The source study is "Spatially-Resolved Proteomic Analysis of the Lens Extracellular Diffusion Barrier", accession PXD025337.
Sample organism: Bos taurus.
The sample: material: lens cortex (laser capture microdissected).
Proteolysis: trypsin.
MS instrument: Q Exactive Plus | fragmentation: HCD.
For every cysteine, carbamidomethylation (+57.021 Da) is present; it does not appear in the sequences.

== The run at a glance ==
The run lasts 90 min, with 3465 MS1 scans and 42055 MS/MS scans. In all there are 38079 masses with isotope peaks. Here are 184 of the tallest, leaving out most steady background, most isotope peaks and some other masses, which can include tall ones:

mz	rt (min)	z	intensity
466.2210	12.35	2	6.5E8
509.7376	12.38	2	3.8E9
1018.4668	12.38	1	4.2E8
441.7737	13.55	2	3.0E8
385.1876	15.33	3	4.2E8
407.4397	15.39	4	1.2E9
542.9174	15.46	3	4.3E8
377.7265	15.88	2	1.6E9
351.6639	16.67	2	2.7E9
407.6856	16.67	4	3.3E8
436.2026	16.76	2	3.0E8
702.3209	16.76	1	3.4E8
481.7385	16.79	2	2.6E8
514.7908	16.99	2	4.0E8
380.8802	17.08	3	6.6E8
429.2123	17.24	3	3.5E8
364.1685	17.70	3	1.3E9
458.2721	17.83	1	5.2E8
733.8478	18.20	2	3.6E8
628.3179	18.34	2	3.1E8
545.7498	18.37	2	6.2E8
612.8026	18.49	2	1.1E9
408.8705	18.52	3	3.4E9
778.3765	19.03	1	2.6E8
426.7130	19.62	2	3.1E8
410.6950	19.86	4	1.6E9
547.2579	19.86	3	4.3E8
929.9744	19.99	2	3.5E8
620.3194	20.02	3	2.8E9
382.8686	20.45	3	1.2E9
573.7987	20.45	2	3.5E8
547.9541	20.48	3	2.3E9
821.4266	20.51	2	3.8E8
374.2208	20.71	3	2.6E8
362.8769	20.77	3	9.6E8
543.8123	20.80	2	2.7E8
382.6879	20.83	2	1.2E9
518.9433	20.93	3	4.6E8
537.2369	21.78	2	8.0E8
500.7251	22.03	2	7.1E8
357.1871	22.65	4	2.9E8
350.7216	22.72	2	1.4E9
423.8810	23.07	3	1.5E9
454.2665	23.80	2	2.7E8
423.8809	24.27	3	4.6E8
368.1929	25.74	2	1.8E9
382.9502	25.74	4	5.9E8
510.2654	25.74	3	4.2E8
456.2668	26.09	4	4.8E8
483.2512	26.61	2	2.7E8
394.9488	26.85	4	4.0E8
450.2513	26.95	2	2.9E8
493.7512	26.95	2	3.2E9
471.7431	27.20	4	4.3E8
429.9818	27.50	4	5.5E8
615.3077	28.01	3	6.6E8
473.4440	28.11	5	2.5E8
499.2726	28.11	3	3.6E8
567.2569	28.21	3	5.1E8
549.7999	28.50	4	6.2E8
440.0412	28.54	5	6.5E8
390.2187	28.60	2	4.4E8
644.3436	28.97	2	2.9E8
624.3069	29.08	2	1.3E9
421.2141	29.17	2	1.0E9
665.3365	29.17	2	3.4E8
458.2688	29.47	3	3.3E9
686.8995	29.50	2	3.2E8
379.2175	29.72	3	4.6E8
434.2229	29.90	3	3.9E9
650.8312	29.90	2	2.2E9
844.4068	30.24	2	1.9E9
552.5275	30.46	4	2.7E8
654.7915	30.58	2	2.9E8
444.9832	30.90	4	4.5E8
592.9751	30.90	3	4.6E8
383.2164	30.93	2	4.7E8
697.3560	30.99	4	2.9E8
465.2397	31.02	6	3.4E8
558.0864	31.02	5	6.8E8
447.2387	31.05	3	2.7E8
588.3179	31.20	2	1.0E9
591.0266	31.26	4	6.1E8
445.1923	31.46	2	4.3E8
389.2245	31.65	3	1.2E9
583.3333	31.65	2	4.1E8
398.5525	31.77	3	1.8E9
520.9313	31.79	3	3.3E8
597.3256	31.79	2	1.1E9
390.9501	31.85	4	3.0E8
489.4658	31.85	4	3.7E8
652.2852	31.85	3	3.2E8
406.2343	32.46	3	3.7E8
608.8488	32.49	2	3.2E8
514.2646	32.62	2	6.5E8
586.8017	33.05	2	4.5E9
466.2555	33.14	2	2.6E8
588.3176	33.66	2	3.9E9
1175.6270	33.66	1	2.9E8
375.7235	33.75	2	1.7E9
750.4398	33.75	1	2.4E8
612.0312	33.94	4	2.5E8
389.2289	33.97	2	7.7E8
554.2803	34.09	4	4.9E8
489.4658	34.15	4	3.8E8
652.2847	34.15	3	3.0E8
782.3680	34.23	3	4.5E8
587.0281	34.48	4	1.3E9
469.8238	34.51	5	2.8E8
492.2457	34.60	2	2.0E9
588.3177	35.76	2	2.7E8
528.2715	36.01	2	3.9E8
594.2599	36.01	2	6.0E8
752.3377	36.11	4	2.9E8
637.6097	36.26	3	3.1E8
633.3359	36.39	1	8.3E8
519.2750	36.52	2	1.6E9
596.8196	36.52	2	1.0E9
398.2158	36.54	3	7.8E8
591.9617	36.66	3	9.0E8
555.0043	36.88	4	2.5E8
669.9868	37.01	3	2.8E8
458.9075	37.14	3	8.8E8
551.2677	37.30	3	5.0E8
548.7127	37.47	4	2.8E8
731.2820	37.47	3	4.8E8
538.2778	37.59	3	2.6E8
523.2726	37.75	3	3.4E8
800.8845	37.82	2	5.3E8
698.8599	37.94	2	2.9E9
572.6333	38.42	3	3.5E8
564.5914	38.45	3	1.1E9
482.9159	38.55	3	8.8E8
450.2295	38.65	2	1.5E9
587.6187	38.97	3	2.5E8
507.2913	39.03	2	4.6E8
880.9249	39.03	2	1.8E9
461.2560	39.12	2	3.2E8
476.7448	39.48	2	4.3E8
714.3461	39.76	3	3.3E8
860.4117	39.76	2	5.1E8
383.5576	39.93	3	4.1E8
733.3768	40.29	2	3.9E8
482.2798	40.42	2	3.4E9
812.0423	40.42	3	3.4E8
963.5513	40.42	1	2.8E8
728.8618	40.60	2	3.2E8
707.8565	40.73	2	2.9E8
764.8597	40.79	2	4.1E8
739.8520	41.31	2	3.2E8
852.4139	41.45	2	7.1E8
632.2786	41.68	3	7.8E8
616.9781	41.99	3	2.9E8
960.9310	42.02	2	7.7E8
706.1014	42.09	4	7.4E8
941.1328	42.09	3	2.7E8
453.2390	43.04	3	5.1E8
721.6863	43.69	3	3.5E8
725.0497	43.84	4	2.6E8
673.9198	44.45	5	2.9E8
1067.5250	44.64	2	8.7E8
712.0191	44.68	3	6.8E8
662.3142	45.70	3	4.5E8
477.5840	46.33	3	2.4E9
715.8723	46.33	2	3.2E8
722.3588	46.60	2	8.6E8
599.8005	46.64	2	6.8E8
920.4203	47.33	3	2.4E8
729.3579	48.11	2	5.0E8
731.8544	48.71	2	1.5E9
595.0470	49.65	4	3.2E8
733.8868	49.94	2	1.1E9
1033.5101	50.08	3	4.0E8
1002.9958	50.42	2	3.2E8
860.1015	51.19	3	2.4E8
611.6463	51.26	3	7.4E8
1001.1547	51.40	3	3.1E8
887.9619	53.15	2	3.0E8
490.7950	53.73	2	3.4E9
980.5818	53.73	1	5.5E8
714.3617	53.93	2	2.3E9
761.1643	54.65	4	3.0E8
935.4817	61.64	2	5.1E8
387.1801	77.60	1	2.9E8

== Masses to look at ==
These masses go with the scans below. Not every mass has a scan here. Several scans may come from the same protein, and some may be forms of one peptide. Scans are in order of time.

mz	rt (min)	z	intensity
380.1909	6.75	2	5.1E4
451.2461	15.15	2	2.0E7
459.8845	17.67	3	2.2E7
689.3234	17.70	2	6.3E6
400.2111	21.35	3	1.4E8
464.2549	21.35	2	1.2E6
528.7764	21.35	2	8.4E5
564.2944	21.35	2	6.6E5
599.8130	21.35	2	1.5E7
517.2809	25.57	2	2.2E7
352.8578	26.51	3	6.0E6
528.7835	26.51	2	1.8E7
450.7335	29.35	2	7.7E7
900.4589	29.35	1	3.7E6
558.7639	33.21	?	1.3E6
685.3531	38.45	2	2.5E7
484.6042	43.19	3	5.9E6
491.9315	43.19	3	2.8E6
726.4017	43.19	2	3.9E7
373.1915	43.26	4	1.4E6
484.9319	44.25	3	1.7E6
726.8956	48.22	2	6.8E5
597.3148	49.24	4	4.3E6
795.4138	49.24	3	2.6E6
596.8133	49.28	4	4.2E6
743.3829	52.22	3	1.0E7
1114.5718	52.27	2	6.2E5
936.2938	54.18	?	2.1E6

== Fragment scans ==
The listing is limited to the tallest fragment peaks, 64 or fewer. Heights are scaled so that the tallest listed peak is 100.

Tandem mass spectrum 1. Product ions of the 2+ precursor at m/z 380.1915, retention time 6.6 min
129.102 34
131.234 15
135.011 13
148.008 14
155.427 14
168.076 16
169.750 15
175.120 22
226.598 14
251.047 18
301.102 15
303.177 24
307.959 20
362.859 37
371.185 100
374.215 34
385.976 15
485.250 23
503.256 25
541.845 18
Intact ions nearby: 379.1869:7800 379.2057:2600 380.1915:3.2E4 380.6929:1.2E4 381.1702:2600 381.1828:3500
Ions assigned:
ion	m/z
b2-H2O	168.076
y1	175.120
y2	303.177
precursor-H2O++	371.185
y3	374.215
y4-H2O	485.250
y4	503.256
Sequences that fit:
1. QGAEAQR, probability 98%

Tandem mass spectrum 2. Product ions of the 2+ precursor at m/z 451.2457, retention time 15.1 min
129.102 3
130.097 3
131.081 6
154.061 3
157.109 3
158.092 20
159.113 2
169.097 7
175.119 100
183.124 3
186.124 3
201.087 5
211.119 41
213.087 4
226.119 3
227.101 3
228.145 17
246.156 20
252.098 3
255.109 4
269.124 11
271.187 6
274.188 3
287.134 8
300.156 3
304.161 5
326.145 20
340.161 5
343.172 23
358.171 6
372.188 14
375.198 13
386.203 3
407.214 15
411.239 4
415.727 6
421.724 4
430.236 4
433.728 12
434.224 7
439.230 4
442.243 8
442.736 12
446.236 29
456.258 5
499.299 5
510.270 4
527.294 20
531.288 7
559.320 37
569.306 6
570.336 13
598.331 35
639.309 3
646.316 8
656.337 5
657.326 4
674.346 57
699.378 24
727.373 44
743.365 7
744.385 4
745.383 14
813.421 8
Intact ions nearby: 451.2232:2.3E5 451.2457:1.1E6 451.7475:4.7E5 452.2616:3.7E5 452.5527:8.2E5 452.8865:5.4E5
Ions assigned:
ion	m/z
y1-H2O	157.109
y1-NH3	158.092
y1	175.119
internal AE	201.087
b2-NH3	211.119
b2	228.145
y2-NH3	287.134
internal DLA	300.156
y2	304.161
b3-NH3	326.145
b3	343.172
y3-NH3	358.171
y3	375.198
y7-NH3++	407.214
y7++	415.727
b4-NH3	439.230
precursor-H2O++	442.243
precursor-NH3++	442.736
y4	446.236
b4	456.258
a5	499.299
b5-NH3	510.270
b5	527.294
y5	559.320
a6	570.336
b6	598.331
y6-H2O	656.337
y6-NH3	657.326
y6	674.346
a7	699.378
b7	727.373
y7-NH3	813.421
Sequences that fit:
1. ARDLAAER, probability 99%

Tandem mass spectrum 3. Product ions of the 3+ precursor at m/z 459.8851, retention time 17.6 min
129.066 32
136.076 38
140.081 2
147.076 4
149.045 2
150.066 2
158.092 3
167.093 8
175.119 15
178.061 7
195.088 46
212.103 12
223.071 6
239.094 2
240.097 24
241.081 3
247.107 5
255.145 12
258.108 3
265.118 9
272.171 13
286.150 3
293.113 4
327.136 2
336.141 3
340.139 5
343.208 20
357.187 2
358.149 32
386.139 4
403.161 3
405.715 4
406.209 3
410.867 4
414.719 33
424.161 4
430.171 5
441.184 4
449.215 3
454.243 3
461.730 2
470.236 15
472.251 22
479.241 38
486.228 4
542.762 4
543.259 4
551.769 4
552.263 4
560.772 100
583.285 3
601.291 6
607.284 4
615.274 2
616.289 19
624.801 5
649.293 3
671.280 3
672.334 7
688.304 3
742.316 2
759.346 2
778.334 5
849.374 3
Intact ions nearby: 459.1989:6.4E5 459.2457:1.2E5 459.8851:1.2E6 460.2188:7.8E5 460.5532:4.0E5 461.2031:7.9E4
Ions assigned:
ion	m/z
imm Y	136.076
y1-NH3	158.092
y1	175.119
b2-H2O	240.097
b2-NH3	241.081
y2-NH3	255.145
b2	258.108
internal YE-CO	265.118
y2	272.171
internal ER	286.150
internal YE	293.113
y3	343.208
internal ERA	357.187
b3-H2O	403.161
y7-H2O++	405.715
y7-NH3++	406.209
y7++	414.719
internal YER	449.215
y4-H2O	454.243
y8-H2O++	470.236
y4	472.251
y8++	479.241
internal ERAE	486.228
y9-H2O++	551.769
y9-NH3++	552.263
y9++	560.772
y5-H2O	583.285
y5	601.291
y10-NH3++	616.289
y10++	624.801
y6	672.334
b5-H2O	688.304
b6-H2O	759.346
Sequences that fit:
1. EQYERAEEAPR, probability 99%

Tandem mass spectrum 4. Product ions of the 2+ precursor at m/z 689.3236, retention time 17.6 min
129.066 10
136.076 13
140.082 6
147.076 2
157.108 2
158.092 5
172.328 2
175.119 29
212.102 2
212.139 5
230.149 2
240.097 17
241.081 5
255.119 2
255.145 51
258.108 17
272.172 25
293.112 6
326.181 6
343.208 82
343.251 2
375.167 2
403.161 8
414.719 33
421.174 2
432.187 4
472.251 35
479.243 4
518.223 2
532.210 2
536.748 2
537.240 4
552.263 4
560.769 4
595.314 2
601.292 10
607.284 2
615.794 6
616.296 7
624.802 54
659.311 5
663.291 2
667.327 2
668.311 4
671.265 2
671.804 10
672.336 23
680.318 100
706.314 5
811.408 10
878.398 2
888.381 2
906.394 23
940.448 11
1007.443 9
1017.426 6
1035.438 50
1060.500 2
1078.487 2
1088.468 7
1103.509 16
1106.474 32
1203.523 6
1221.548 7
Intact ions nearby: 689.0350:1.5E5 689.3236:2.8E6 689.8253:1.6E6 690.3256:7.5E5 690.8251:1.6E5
Same neutral mass as scan 3, at another charge and at about the same time. The peaks in common include scan 3's y3, y4, y5, y6, y7++, y8++, y9++ and y10++.
Ions assigned:
ion	m/z
imm Y	136.076
y1-H2O	157.108
y1-NH3	158.092
y1	175.119
b2-H2O	240.097
b2-NH3	241.081
y2-NH3	255.145
b2	258.108
y2	272.172
internal YE	293.112
y3-NH3	326.181
y3	343.208
b3-H2O	403.161
y7++	414.719
b3	421.174
y4	472.251
y8++	479.243
b8++	518.223
y9-NH3++	552.263
y9++	560.769
y5	601.292
y10-H2O++	615.794
y10-H2O++ M+1	616.296
y10++	624.802
y6	672.336
precursor-H2O++	680.318
b5	706.314
y7-NH3	811.408
a7	878.398
b7-H2O	888.381
b7	906.394
y8-NH3	940.448
a8	1007.443
b8-H2O	1017.426
b8	1035.438
b9-H2O	1088.468
y9-NH3	1103.509
b9	1106.474
b10	1203.523
Sequences that fit:
1. EQYERAEEAPR, probability 99%

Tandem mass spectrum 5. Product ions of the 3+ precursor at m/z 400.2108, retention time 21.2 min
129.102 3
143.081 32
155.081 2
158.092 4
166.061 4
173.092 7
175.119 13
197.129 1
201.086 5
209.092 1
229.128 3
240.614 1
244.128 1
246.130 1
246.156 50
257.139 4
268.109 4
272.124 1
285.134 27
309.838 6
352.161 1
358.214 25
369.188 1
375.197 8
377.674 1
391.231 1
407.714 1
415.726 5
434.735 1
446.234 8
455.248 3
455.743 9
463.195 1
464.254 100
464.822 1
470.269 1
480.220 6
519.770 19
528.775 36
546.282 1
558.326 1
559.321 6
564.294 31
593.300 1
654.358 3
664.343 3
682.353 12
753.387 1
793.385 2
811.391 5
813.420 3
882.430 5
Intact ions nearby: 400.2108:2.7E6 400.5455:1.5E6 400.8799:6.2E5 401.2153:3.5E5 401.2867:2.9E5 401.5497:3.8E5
Ions assigned:
ion	m/z
b2	143.081
y1-NH3	158.092
internal AE-CO	173.092
y1	175.119
internal AE	201.086
y2-NH3	229.128
a3	244.128
y2	246.156
b3	272.124
y8+++	309.838
y6++	358.214
internal PDR	369.188
y3	375.197
y7++	415.726
y4	446.234
y8-H2O++	455.248
y8-NH3++	455.743
y8++	464.254
internal RLAE	470.269
y9-H2O++	519.770
y9++	528.775
y5	559.321
y10++	564.294
internal PDRLAE	682.353
b7	753.387
y7-NH3	813.420
Sequences that fit:
1. AAEPDRLAEAR, probability 99%

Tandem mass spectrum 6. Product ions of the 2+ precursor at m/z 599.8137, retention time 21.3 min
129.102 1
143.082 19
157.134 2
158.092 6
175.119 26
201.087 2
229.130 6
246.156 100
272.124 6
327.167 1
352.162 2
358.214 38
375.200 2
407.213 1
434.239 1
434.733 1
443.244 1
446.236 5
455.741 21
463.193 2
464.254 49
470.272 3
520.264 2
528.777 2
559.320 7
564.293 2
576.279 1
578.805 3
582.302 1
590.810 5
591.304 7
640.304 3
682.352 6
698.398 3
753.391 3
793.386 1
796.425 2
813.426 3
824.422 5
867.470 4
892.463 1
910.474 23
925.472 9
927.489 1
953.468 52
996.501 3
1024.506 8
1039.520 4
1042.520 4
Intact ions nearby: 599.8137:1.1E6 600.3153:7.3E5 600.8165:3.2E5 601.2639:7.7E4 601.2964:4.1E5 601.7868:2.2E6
The same neutral mass as scan 5, in a different charge state and at about the same time. Shared peaks include that scan's y2, y3, y4, y5, y6++, y8++, y9++ and y10++.
Ions assigned:
ion	m/z
b2	143.082
y1-NH3	158.092
y1	175.119
internal AE	201.087
y2-NH3	229.130
y2	246.156
b3	272.124
y6++	358.214
y3	375.200
y7-NH3++	407.213
y4	446.236
y8-NH3++	455.741
y8++	464.254
internal RLAE	470.272
y9-NH3++	520.264
y9++	528.777
y5	559.320
y10++	564.293
precursor-H2O++	590.810
precursor-NH3++	591.304
b6	640.304
internal PDRLAE	682.352
y6-NH3	698.398
b7	753.391
a8	796.425
y7-NH3	813.426
b8	824.422
y8-NH3	910.474
a9	925.472
b9	953.468
b10	1024.506
y9-NH3	1039.520
Sequences that fit:
1. AAEPDRLAEAR, probability 99%

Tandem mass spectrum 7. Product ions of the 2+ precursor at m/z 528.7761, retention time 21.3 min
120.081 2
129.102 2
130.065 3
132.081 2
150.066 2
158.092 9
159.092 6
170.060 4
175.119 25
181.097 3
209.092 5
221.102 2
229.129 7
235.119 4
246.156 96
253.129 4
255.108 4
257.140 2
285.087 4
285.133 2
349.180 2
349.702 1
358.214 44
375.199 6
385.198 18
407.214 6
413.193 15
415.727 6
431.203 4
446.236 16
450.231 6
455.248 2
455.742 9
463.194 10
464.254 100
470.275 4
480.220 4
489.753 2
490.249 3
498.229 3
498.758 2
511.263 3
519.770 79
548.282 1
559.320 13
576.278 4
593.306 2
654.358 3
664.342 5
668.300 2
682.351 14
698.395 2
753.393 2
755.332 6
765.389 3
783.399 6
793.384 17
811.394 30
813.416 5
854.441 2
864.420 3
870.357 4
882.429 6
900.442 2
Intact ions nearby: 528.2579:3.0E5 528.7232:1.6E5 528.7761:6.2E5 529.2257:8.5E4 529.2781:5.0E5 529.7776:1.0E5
Relative to scan 5, the neutral mass is about 142.07 Da lighter. The two peak together, so the shorter may have broken off the longer in the ion source. Recurring here: that scan's y1, y2, y3, y4, y5, y6++, y7++ and y8++.
Ions assigned:
ion	m/z
y1-NH3	158.092
y1	175.119
b2-H2O	209.092
y2-NH3	229.129
y2	246.156
y6-NH3++	349.702
y6++	358.214
y3	375.199
y7-NH3++	407.214
y7++	415.727
y4	446.236
y8-H2O++	455.248
y8-NH3++	455.742
y8++	464.254
internal RLAE	470.275
b4-H2O	480.220
b4	498.229
precursor-H2O++	519.770
y5	559.320
b5-H2O	593.306
a6	654.358
b6-H2O	664.342
b6	682.351
y6-NH3	698.395
a7	783.399
b7-H2O	793.384
b7	811.394
y7-NH3	813.416
a8	854.441
b8-H2O	864.420
b8	882.429
Sequences that fit:
1. EPDRLAEAR, probability 99%

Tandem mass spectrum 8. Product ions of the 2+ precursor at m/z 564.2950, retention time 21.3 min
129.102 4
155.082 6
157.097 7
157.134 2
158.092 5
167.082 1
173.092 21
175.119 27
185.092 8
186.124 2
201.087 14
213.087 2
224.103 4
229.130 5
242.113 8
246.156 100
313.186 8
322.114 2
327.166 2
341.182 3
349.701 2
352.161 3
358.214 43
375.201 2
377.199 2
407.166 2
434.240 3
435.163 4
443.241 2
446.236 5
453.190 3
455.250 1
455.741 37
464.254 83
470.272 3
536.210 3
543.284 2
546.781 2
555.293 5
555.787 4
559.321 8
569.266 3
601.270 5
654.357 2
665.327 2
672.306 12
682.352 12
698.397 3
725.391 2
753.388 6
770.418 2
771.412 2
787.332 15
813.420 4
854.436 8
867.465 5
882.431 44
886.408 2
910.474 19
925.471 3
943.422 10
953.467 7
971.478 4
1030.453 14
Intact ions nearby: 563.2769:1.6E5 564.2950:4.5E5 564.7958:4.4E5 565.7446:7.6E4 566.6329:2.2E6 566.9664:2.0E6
Against scan 5, this peptide measures about 71.04 Da lighter. The two peak together, so the shorter may have broken off the longer in the ion source. Shared peaks include scan 5's y1, y2, y3, y4, y5, y6++ and y8++. Shifted by that mass: scan 5's b3 to 201.087 (b2 here), b7 to 682.352 (b6 here).
Ions assigned:
ion	m/z
y1-NH3	158.092
a2	173.092
y1	175.119
internal PD-CO	185.092
b2	201.087
internal PD	213.087
y2-NH3	229.130
y2	246.156
y6-NH3++	349.701
y6++	358.214
y3	375.201
b7++	377.199
y4	446.236
y8-H2O++	455.250
y8-NH3++	455.741
y8++	464.254
internal RLAE	470.272
precursor-H2O++	555.293
y5	559.321
b5	569.266
a6	654.357
b6-NH3	665.327
b6	682.352
y6-NH3	698.397
a7	725.391
b7	753.388
y7-NH3	813.420
a8	854.436
b8	882.431
y8-NH3	910.474
a9	925.471
b9	953.467
Sequences that fit:
1. AEPDRLAEAR, probability 99%

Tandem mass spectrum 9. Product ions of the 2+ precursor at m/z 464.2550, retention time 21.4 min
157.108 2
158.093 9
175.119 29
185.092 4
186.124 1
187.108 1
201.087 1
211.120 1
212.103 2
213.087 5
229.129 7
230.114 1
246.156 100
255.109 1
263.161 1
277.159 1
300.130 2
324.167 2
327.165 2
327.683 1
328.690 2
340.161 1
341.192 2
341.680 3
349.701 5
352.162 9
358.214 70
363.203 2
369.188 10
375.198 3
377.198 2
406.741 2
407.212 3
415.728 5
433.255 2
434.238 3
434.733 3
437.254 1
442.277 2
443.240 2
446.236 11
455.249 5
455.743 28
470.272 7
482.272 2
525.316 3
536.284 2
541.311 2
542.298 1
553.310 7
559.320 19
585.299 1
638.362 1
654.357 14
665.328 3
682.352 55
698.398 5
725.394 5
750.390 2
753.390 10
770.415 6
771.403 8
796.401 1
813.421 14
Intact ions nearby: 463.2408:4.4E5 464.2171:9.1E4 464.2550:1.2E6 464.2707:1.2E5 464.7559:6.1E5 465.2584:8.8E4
Compared with scan 7, the neutral mass is about 129.04 Da lighter. The two peak together, so the shorter may have broken off the longer in the ion source. Recurring here: that scan's y1, y2, y3, y4, y5, y6++ and y7++. Shifted by that mass: that scan's b4 to 369.188 (b3 here), b6 to 553.310 (b5 here), b7 to 682.352 (b6 here), b8 to 753.390 (b7 here).
Ions assigned:
ion	m/z
y1-H2O	157.108
y1-NH3	158.093
y1	175.119
a2	185.092
internal AE	201.087
b2	213.087
y2-NH3	229.129
y2	246.156
b5++	277.159
a3	341.192
b6++	341.680
y6-NH3++	349.701
b3-NH3	352.162
y6++	358.214
b3	369.188
y3	375.198
b7++	377.198
y7-NH3++	407.212
y7++	415.728
y4	446.236
precursor-H2O++	455.249
precursor-NH3++	455.743
internal RLAE	470.272
b4	482.272
a5	525.316
b5-NH3	536.284
y5-H2O	541.311
y5-NH3	542.298
b5	553.310
y5	559.320
a6	654.357
b6-NH3	665.328
b6	682.352
y6-NH3	698.398
a7	725.394
b7	753.390
y7-NH3	813.421
Sequences that fit:
1. PDRLAEAR, probability 99%

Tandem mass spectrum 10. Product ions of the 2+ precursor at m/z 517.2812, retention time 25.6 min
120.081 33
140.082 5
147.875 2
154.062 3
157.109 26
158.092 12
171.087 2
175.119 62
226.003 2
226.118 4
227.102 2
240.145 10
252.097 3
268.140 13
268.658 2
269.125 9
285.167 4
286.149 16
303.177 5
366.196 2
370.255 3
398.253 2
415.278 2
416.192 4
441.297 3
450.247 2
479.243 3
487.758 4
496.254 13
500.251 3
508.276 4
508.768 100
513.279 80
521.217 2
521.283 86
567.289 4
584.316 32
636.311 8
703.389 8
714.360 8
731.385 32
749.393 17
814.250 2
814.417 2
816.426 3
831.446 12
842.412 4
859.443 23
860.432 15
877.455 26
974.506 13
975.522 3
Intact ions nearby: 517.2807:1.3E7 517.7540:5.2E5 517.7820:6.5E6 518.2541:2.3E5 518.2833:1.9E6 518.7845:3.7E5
Ions assigned:
ion	m/z
imm F	120.081
y1-H2O	157.109
y1-NH3	158.092
y1	175.119
b2-NH3	268.140
b2	285.167
y2-NH3	286.149
y2	303.177
b6++	366.196
a3	370.255
b3	398.253
y3	450.247
b4-NH3	496.254
precursor-H2O++	508.276
precursor-NH3++	508.768
b4	513.279
y4	521.283
b5-NH3	567.289
b5	584.316
y5	636.311
a6	703.389
b6-NH3	714.360
b6	731.385
y6	749.393
a7	831.446
b7-NH3	842.412
b7	859.443
y7-NH3	860.432
y7	877.455
Sequences that fit:
1. RQLDAFQR, probability 99%

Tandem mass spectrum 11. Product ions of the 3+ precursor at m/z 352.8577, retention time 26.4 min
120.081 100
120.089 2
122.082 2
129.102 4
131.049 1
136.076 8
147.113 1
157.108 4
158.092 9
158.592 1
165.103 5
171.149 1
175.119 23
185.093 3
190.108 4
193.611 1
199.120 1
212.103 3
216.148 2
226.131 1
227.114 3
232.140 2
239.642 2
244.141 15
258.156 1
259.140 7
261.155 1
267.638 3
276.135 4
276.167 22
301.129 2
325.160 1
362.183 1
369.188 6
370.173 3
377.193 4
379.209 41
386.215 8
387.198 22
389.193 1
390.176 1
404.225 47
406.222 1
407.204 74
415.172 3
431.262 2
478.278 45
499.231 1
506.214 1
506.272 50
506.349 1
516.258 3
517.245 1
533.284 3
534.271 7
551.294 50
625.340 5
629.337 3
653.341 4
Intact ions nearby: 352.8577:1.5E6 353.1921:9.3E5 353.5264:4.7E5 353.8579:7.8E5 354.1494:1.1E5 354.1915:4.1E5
Ions assigned:
ion	m/z
imm F	120.081
imm Y	136.076
y1-H2O	157.108
y1-NH3	158.092
y1	175.119
y3-H2O++	193.611
a2	216.148
b2-H2O	226.131
b2-NH3	227.114
b2	244.141
y2-H2O	258.156
y2-NH3	259.140
y4-NH3++	267.638
internal FQ	276.135
y2	276.167
a3	379.209
y3-H2O	386.215
y3-NH3	387.198
b3-H2O	389.193
b3-NH3	390.176
y3	404.225
b3	407.204
a4	478.278
b4	506.272
y4-H2O	533.284
y4-NH3	534.271
y4	551.294
b5	653.341
Sequences that fit:
1. RSYVFQTR, probability 99%

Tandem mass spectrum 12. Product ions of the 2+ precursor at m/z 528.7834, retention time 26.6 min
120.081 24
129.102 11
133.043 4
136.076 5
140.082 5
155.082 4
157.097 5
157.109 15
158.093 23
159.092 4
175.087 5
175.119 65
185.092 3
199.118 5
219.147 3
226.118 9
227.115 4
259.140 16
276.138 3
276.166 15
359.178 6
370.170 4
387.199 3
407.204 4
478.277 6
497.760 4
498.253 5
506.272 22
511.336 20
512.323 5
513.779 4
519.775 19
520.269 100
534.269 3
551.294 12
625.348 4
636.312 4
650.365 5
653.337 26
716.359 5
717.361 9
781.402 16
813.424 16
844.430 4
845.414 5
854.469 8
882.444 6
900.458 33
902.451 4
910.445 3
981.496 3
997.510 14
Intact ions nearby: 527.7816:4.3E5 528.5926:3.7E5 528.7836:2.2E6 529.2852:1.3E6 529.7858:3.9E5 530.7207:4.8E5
The same neutral mass as scan 11, at another charge and at about the same time. The peaks in common include scan 11's b3, b4, b5, y1, y2 and y4.
Ions assigned:
ion	m/z
imm F	120.081
imm Y	136.076
y1-H2O	157.109
y1-NH3	158.093
y1	175.119
b2-NH3	227.115
y2-NH3	259.140
y2	276.166
y3-NH3	387.199
b3	407.204
a4	478.277
b4	506.272
precursor-H2O++	519.775
precursor-NH3++	520.269
y4-NH3	534.269
y4	551.294
a5	625.348
b5-NH3	636.312
y5	650.365
b5	653.337
b6	781.402
y6	813.424
b7	882.444
y7	900.458
Sequences that fit:
1. RSYVFQTR, probability 99%

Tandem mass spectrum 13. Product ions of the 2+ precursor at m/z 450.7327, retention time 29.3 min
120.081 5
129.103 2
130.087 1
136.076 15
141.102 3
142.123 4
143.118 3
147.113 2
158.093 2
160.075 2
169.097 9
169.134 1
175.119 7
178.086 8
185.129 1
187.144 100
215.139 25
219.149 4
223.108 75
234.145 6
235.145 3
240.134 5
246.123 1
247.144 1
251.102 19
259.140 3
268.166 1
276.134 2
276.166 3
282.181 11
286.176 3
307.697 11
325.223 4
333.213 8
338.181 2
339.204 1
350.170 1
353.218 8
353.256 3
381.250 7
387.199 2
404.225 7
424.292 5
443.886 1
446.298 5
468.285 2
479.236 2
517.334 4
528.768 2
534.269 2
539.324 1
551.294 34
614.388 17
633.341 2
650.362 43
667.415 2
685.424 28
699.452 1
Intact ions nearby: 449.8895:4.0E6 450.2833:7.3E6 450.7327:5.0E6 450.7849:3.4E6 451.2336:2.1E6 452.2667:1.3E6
Relative to scan 11, this peptide measures about 156.10 Da lighter. Recurring here: scan 11's y1, y2, y3 and y4. Moved by the same mass: scan 11's b3 to 251.102 (b2 here), b4 to 350.170 (b3 here).
Ions assigned:
ion	m/z
imm F	120.081
imm Y	136.076
y1-NH3	158.093
y1	175.119
internal VF-CO	219.149
a2	223.108
internal VF	247.144
b2	251.102
y2-NH3	259.140
internal FQ	276.134
y2	276.166
b3	350.170
y3-NH3	387.199
y3	404.225
y4-NH3	534.269
y4	551.294
y5-NH3	633.341
y5	650.362
Sequences that fit:
1. SYVFQTR, probability 99%
Likely also present: TIAPALVSK (2+, m/z 450.28): y1 147.113, b2 215.139, y2 234.145, b3 286.176, y3 333.213, y4 446.298, y5 517.334, y6 614.388, y7 685.424

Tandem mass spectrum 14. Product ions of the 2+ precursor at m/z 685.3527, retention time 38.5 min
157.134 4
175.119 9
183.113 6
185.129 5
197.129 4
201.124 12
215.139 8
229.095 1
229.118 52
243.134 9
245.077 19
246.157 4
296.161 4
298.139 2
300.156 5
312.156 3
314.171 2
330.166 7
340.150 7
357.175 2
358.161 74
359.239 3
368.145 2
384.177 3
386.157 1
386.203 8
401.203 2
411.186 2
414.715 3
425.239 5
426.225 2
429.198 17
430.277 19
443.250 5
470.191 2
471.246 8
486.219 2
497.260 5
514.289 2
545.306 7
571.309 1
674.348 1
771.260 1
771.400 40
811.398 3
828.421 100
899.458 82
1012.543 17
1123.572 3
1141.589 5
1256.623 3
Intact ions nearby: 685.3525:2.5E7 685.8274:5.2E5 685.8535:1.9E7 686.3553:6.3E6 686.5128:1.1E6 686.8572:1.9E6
Ions assigned:
ion	m/z
internal LA-CO	157.134
y1	175.119
internal LA	185.129
a2	201.124
internal EL-CO	215.139
b2	229.118
internal EL	243.134
internal DE	245.077
y2	246.157
internal ELA-H2O	296.161
internal DAL	300.156
internal ELA	314.171
a3	330.166
b3-H2O	340.150
b3	358.161
y3	359.239
y7++	386.203
y8++	414.715
internal DELA	429.198
y4	430.277
a4	443.250
b4	471.246
y5	545.306
y6	674.348
y7	771.400
y8-NH3	811.398
y8	828.421
y9	899.458
y10	1012.543
y11-H2O	1123.572
y11	1141.589
y12	1256.623
Sequences that fit:
1. LDELAGPEDALAR, probability 99%

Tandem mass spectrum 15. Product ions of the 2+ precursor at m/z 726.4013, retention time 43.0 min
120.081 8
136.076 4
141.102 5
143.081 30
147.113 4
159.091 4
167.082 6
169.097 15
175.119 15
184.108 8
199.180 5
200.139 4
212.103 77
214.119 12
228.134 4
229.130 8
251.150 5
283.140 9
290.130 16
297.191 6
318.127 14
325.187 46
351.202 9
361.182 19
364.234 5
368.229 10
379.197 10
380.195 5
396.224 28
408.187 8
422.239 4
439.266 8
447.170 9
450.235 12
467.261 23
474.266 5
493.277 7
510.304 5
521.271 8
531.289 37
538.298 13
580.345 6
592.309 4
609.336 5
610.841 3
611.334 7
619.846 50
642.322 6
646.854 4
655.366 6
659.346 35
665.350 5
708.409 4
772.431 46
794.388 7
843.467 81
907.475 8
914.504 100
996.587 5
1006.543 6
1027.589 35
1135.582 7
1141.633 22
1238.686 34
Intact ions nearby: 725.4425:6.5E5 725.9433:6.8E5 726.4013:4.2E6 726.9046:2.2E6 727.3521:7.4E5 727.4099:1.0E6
Ions assigned:
ion	m/z
internal AP-CO	141.102
b2	143.081
internal AP	169.097
y1	175.119
internal PN-CO	184.108
internal NL-CO	200.139
internal PN	212.103
b3	214.119
internal NL	228.134
internal APN	283.140
internal PNL	325.187
y3	361.182
internal APNL	396.224
b5-NH3	408.187
y8++	422.239
internal PNLAA	467.261
y4	474.266
a6	510.304
b6-NH3	521.271
y5	531.289
b6	538.298
internal PNLAAL	580.345
b7-NH3	592.309
b7	609.336
y12-H2O++	610.841
y12-NH3++	611.334
y12++	619.846
y6-NH3	642.322
y13-NH3++	646.854
y13++	655.366
y6	659.346
y7	772.431
y8	843.467
y9	914.504
y10	1027.589
y11	1141.633
y12	1238.686
Sequences that fit:
1. AAAPNLAALQGLGER, probability 99%
Likely also present: MWEVLESTTQTK (2+, m/z 726.86): y1 147.113, b2 318.127, b3 447.170, y6 665.350, y7 794.388, y8 907.475, y9 1006.543, y10 1135.582

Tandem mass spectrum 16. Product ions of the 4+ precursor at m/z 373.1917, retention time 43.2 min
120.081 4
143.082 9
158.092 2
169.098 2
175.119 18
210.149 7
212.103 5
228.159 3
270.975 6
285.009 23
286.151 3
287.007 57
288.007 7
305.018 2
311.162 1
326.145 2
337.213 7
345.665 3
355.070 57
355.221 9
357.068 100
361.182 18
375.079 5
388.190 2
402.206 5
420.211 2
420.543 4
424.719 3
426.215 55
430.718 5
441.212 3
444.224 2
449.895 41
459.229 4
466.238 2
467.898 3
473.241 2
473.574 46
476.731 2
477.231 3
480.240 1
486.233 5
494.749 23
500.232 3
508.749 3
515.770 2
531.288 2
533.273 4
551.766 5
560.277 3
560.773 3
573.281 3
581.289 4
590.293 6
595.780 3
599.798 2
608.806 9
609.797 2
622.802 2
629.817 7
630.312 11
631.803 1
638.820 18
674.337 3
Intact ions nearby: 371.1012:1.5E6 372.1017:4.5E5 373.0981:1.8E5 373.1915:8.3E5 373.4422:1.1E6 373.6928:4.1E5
Ions assigned: none
Sequences that fit: not identified

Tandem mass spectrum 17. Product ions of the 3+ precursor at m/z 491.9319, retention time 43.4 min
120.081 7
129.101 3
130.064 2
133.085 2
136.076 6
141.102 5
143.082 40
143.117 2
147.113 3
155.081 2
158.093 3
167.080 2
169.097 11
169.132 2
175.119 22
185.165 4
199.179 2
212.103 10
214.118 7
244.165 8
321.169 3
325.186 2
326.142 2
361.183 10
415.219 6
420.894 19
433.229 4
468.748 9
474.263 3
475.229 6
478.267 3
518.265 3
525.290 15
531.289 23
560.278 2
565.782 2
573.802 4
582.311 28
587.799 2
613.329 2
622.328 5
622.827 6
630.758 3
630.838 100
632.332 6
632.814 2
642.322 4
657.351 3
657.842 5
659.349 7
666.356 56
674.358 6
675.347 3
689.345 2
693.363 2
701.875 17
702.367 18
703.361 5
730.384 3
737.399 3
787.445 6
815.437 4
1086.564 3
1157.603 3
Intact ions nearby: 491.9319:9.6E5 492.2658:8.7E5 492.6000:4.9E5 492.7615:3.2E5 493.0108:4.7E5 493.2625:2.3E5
Ions assigned: none
Sequences that fit: unassigned

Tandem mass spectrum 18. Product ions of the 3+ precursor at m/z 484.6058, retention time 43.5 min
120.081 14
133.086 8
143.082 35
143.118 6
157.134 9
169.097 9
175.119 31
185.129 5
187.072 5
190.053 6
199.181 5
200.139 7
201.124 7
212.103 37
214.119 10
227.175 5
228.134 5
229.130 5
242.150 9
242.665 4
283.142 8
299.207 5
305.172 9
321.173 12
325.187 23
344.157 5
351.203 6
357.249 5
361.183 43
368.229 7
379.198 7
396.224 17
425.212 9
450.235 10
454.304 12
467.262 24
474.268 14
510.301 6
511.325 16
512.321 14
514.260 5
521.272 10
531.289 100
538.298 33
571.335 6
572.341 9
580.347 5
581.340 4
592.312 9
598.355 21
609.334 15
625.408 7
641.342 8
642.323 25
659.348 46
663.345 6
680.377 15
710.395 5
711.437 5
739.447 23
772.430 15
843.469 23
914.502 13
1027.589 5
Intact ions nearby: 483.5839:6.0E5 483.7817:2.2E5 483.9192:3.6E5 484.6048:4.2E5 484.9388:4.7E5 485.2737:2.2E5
The same neutral mass as scan 15, at another charge. Shared peaks include scan 15's y3, y4, y5, y6, y7, y8, y9 and y10.
Ions assigned:
ion	m/z
b2	143.082
internal LA-CO	157.134
internal AP	169.097
y1	175.119
internal LA	185.129
internal GE	187.072
internal NL-CO	200.139
internal PN	212.103
b3	214.119
internal NL	228.134
internal LQ	242.150
internal APN	283.142
y6-H2O++	321.173
internal PNL	325.187
y3-NH3	344.157
y3	361.183
internal APNL	396.224
b5	425.212
internal PNLAA	467.262
y4	474.268
a6	510.301
y5-NH3	514.260
b6-NH3	521.272
y5	531.289
b6	538.298
internal PNLAAL	580.347
a7	581.340
b7-NH3	592.312
b7	609.334
y6-H2O	641.342
y6-NH3	642.323
y6	659.348
b8-NH3	663.345
b8	680.377
y7	772.430
y8	843.469
y9	914.502
y10	1027.589
Sequences that fit:
1. AAAPNLAALQGLGER, probability 99%
Likely also present: LREILNISGPPLK (3+, m/z 483.96): y3 357.249, y4 454.304, y5 511.325, b4 512.321, y6 598.355, b5 625.408, y7 711.437, b6 739.447

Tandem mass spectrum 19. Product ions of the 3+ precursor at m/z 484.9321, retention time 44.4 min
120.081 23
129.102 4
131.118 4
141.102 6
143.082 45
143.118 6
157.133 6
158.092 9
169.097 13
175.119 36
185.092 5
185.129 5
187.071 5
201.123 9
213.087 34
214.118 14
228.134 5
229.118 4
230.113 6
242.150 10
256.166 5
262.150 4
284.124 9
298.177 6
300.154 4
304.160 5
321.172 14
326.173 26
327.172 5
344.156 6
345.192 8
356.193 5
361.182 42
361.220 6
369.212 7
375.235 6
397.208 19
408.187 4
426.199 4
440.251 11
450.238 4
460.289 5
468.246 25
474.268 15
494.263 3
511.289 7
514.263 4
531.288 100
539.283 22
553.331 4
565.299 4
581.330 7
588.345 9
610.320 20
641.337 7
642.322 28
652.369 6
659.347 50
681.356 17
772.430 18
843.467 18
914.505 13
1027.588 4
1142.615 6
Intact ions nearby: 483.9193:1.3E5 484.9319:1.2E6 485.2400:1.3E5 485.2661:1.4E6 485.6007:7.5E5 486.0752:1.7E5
Compared with scan 18, the neutral mass is about 0.98 Da heavier. Shared peaks include scan 18's y3, y4, y5, y6, y7, y8, y9 and y10. Shifted by that mass: that scan's b5 to 426.199, b6 to 539.283, b7 to 610.320, b8 to 681.356.
Ions assigned:
ion	m/z
internal AP-CO	141.102
b2	143.082
internal LA-CO	157.133
y1-NH3	158.092
internal AP	169.097
y1	175.119
internal PN[+0.9840]-CO	185.092
internal LA	185.129
internal GE	187.071
internal N[+0.9840]L-CO	201.123
internal PN[+0.9840]	213.087
b3	214.118
internal GLG	228.134
internal N[+0.9840]L	229.118
internal LQ	242.150
internal LAA	256.166
internal APN[+0.9840]	284.124
internal N[+0.9840]LA	300.154
y2	304.160
y6-H2O++	321.172
internal PN[+0.9840]L	326.173
y3-NH3	344.156
internal QGLG	356.193
y3	361.182
internal APN[+0.9840]L	397.208
b5-H2O	408.187
b5	426.199
internal PN[+0.9840]LAA	468.246
y4	474.268
a6	511.289
y5-NH3	514.263
y5	531.288
b6	539.283
internal PN[+0.9840]LAAL	581.330
b7	610.320
y6-H2O	641.337
y6-NH3	642.322
y6	659.347
b8	681.356
y7	772.430
y8	843.467
y9	914.505
y10	1027.588
y11	1142.615
Sequences that fit:
1. AAAPN[+0.9840]LAALQGLGER, probability 98%

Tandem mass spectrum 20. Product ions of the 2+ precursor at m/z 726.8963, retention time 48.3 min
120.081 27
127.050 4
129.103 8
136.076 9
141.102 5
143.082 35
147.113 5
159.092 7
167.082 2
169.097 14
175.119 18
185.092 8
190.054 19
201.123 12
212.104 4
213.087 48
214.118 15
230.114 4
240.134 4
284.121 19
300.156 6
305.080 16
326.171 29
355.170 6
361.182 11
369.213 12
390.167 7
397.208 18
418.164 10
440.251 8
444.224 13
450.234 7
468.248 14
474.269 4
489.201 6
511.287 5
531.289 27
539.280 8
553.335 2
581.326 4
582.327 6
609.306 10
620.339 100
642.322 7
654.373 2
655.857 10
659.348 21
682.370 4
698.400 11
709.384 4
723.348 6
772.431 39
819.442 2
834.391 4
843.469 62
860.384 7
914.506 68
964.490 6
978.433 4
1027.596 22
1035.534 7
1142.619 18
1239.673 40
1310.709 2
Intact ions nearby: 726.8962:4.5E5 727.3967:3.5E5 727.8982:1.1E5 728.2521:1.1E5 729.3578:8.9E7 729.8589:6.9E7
The same neutral mass as scan 19, in a different charge state, but 4 min later. Recurring here: scan 19's y4, y5, y6, y7, y8, y9, y10 and y11.
Ions assigned:
ion	m/z
internal AP-CO	141.102
b2	143.082
internal AP	169.097
y1	175.119
internal PN[+0.9840]-CO	185.092
internal PN[+0.9840]	213.087
b3	214.118
internal AAP	240.134
internal N[+0.9840]LA	300.156
internal PN[+0.9840]L	326.171
y3	361.182
internal APN[+0.9840]L	397.208
internal PN[+0.9840]LAA	468.248
y4	474.269
a6	511.287
y5	531.289
b6	539.280
internal PN[+0.9840]LAAL	581.326
y12++	620.339
y6-NH3	642.322
y13++	655.857
y6	659.348
y14-H2O++	682.370
y7	772.431
y8	843.469
y9	914.506
y10	1027.596
y11	1142.619
y12	1239.673
y13	1310.709
Sequences that fit:
1. AAAPN[+0.9840]LAALQGLGER, probability 99%

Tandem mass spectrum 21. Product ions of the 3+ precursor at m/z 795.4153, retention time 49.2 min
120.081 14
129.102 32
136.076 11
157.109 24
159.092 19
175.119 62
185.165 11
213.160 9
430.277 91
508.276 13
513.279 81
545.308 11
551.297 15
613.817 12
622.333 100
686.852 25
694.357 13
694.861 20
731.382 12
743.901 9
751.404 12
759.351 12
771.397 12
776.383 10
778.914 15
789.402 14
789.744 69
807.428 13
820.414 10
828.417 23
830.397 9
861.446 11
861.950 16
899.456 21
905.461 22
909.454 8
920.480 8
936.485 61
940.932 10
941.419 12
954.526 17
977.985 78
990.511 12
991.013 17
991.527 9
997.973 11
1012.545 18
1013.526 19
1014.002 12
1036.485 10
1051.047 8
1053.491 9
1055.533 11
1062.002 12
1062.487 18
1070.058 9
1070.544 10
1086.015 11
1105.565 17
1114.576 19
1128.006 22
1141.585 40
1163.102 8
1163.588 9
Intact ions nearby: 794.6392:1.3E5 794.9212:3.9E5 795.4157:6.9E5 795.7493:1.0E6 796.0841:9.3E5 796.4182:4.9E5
Relative to scan 14, this peptide measures about 1014.53 Da heavier. Recurring here: that scan's y1, y4, y5, y7, y8, y9, y10 and y11.
Ions assigned:
ion	m/z
imm F	120.081
y1-H2O	157.109
y1	175.119
y4	430.277
b8++	508.276
b4	513.279
y5	545.308
b10-NH3++	613.817
b10++	622.333
b11++	686.852
b6	731.382
y7	771.397
b13++	778.914
precursor-NH3+++	789.744
b14++	807.428
y8	828.417
y9	899.456
b16++	920.480
y17++	936.485
b17++	977.985
y10	1012.545
b19++	1070.058
b20++	1105.565
y20++	1114.576
y11	1141.585
Sequences that fit:
1. RQLDAFQRLDELAGPEDALAR, probability 99%

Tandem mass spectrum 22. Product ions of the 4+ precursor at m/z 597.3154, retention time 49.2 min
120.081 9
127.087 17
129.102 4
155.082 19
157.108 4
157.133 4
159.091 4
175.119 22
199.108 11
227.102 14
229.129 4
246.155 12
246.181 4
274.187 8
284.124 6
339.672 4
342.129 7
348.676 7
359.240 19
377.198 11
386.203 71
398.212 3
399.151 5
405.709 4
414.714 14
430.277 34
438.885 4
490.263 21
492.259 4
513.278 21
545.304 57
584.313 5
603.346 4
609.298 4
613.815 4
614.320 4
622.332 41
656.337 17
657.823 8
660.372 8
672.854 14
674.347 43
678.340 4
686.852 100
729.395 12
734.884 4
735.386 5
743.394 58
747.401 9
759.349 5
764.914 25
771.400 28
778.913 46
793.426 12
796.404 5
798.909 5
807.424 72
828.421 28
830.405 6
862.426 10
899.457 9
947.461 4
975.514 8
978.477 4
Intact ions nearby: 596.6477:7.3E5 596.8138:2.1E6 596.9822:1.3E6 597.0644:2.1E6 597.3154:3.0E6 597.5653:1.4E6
Ions assigned:
ion	m/z
imm F	120.081
internal GP-CO	127.087
internal GP	155.082
y1-H2O	157.108
y1	175.119
internal PE-CO	199.108
internal PE	227.102
y2-NH3	229.129
y2	246.155
internal GPE	284.124
internal PED	342.129
y3	359.240
y7-H2O++	377.198
y7++	386.203
internal GPED	399.151
y8-H2O++	405.709
y8++	414.714
y4	430.277
b4	513.278
y5	545.304
b5	584.313
b10-NH3++	613.815
b10-NH3++ M+1	614.320
b10++	622.332
y6-H2O	656.337
y6	674.347
b11-NH3++	678.340
b11++	686.852
b12-NH3++	734.884
b12-NH3++ M+1	735.386
b12++	743.394
y7	771.400
b13++	778.913
b14-NH3++	798.909
b14++	807.424
y8	828.421
y9	899.457
Sequences that fit:
1. RQLDAFQRLDELAGPEDALAR at M+2, probability 99%

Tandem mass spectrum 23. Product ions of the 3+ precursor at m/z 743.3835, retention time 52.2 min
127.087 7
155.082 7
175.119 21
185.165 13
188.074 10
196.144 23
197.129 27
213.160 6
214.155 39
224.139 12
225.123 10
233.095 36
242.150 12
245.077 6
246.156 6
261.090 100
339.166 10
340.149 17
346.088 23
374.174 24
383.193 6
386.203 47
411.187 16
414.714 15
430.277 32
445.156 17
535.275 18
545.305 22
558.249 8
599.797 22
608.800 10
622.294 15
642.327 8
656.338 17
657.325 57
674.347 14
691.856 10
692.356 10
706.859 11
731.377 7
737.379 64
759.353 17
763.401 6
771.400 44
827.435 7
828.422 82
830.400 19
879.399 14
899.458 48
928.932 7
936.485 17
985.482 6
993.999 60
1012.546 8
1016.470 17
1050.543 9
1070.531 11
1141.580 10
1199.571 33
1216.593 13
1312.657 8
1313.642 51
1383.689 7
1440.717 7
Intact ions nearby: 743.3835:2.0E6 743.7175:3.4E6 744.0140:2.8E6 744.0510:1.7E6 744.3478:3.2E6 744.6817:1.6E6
Relative to scan 21, the neutral mass is about 156.10 Da lighter. Recurring here: that scan's y4, y5, y7, y8, y9, y10, y11 and y17++. Shifted by that mass, divided by the ion's charge: that scan's b11++ to 608.800 (b10++ here).
Ions assigned:
ion	m/z
internal GP-CO	127.087
internal GP	155.082
y1	175.119
a2	214.155
b2-H2O	224.139
b2-NH3	225.123
b2	242.150
internal DE	245.077
y2	246.156
b3-H2O	339.166
b3-NH3	340.149
y7++	386.203
b4-NH3	411.187
y8++	414.714
y4	430.277
b9-H2O++	535.275
y5	545.305
b10-H2O++	599.797
b10++	608.800
y6-H2O	656.338
y6-NH3	657.325
y6	674.347
b12-H2O++	691.856
b12-H2O++ M+1	692.356
precursor-H2O+++	737.379
y14++	763.401
y7	771.400
y15++	827.435
y8	828.422
y9	899.458
y17++	936.485
y18-NH3++	985.482
y18++	993.999
y10	1012.546
y19++	1050.543
b9-NH3	1070.531
y11	1141.580
b10-NH3	1199.571
b10	1216.593
b11-NH3	1312.657
b12-NH3	1383.689
b13-NH3	1440.717
Sequences that fit:
1. QLDAFQRLDELAGPEDALAR, probability 99%
Likely also present: MEIVDDDVPSLWAHGFQDR (3+, m/z 744.01): b2 261.090, b3 374.174, y5 622.294, y6 759.353, y8 1016.470, y11 1313.642

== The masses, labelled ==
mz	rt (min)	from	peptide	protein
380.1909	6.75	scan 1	QGAEAQR	BFSP1
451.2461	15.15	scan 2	ARDLAAER	BFSP1
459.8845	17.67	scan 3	EQYERAEEAPR	BFSP1
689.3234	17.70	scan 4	EQYERAEEAPR	BFSP1
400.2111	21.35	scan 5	AAEPDRLAEAR	BFSP1
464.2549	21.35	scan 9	PDRLAEAR	BFSP1
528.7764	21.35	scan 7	EPDRLAEAR	BFSP1
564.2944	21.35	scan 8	AEPDRLAEAR	BFSP1
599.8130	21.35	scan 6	AAEPDRLAEAR	BFSP1
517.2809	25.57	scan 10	RQLDAFQR	BFSP1
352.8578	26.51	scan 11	RSYVFQTR	BFSP1
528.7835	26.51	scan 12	RSYVFQTR	BFSP1
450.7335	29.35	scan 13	SYVFQTR	BFSP1
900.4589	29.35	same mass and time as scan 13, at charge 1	SYVFQTR	BFSP1
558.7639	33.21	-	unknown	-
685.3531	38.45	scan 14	LDELAGPEDALAR	BFSP1
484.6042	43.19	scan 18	AAAPNLAALQGLGER	BFSP1
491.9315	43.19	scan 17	unknown	-
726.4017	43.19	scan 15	AAAPNLAALQGLGER	BFSP1
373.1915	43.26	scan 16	unknown	-
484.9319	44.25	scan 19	AAAPN[+0.9840]LAALQGLGER	BFSP1
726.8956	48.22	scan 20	AAAPN[+0.9840]LAALQGLGER	BFSP1
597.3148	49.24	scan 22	RQLDAFQRLDELAGPEDALAR at M+2	BFSP1
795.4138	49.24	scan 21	RQLDAFQRLDELAGPEDALAR	BFSP1
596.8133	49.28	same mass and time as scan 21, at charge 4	RQLDAFQRLDELAGPEDALAR	BFSP1
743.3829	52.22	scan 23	QLDAFQRLDELAGPEDALAR	BFSP1
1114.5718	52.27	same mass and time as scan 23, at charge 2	QLDAFQRLDELAGPEDALAR	BFSP1
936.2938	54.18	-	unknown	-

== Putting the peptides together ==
- Scans 1, 2, 3, 4, 5, 6, 7, 8, 9, 10, 11, 12, 13, 14, 15, 18, 19, 20, 21, 22 and 23: 14 peptides of Filensin (BFSP1, Q06002). These scans cover residues 4-11, 13-49, 69-89, 98-105 and 111-117 of its 757 residues.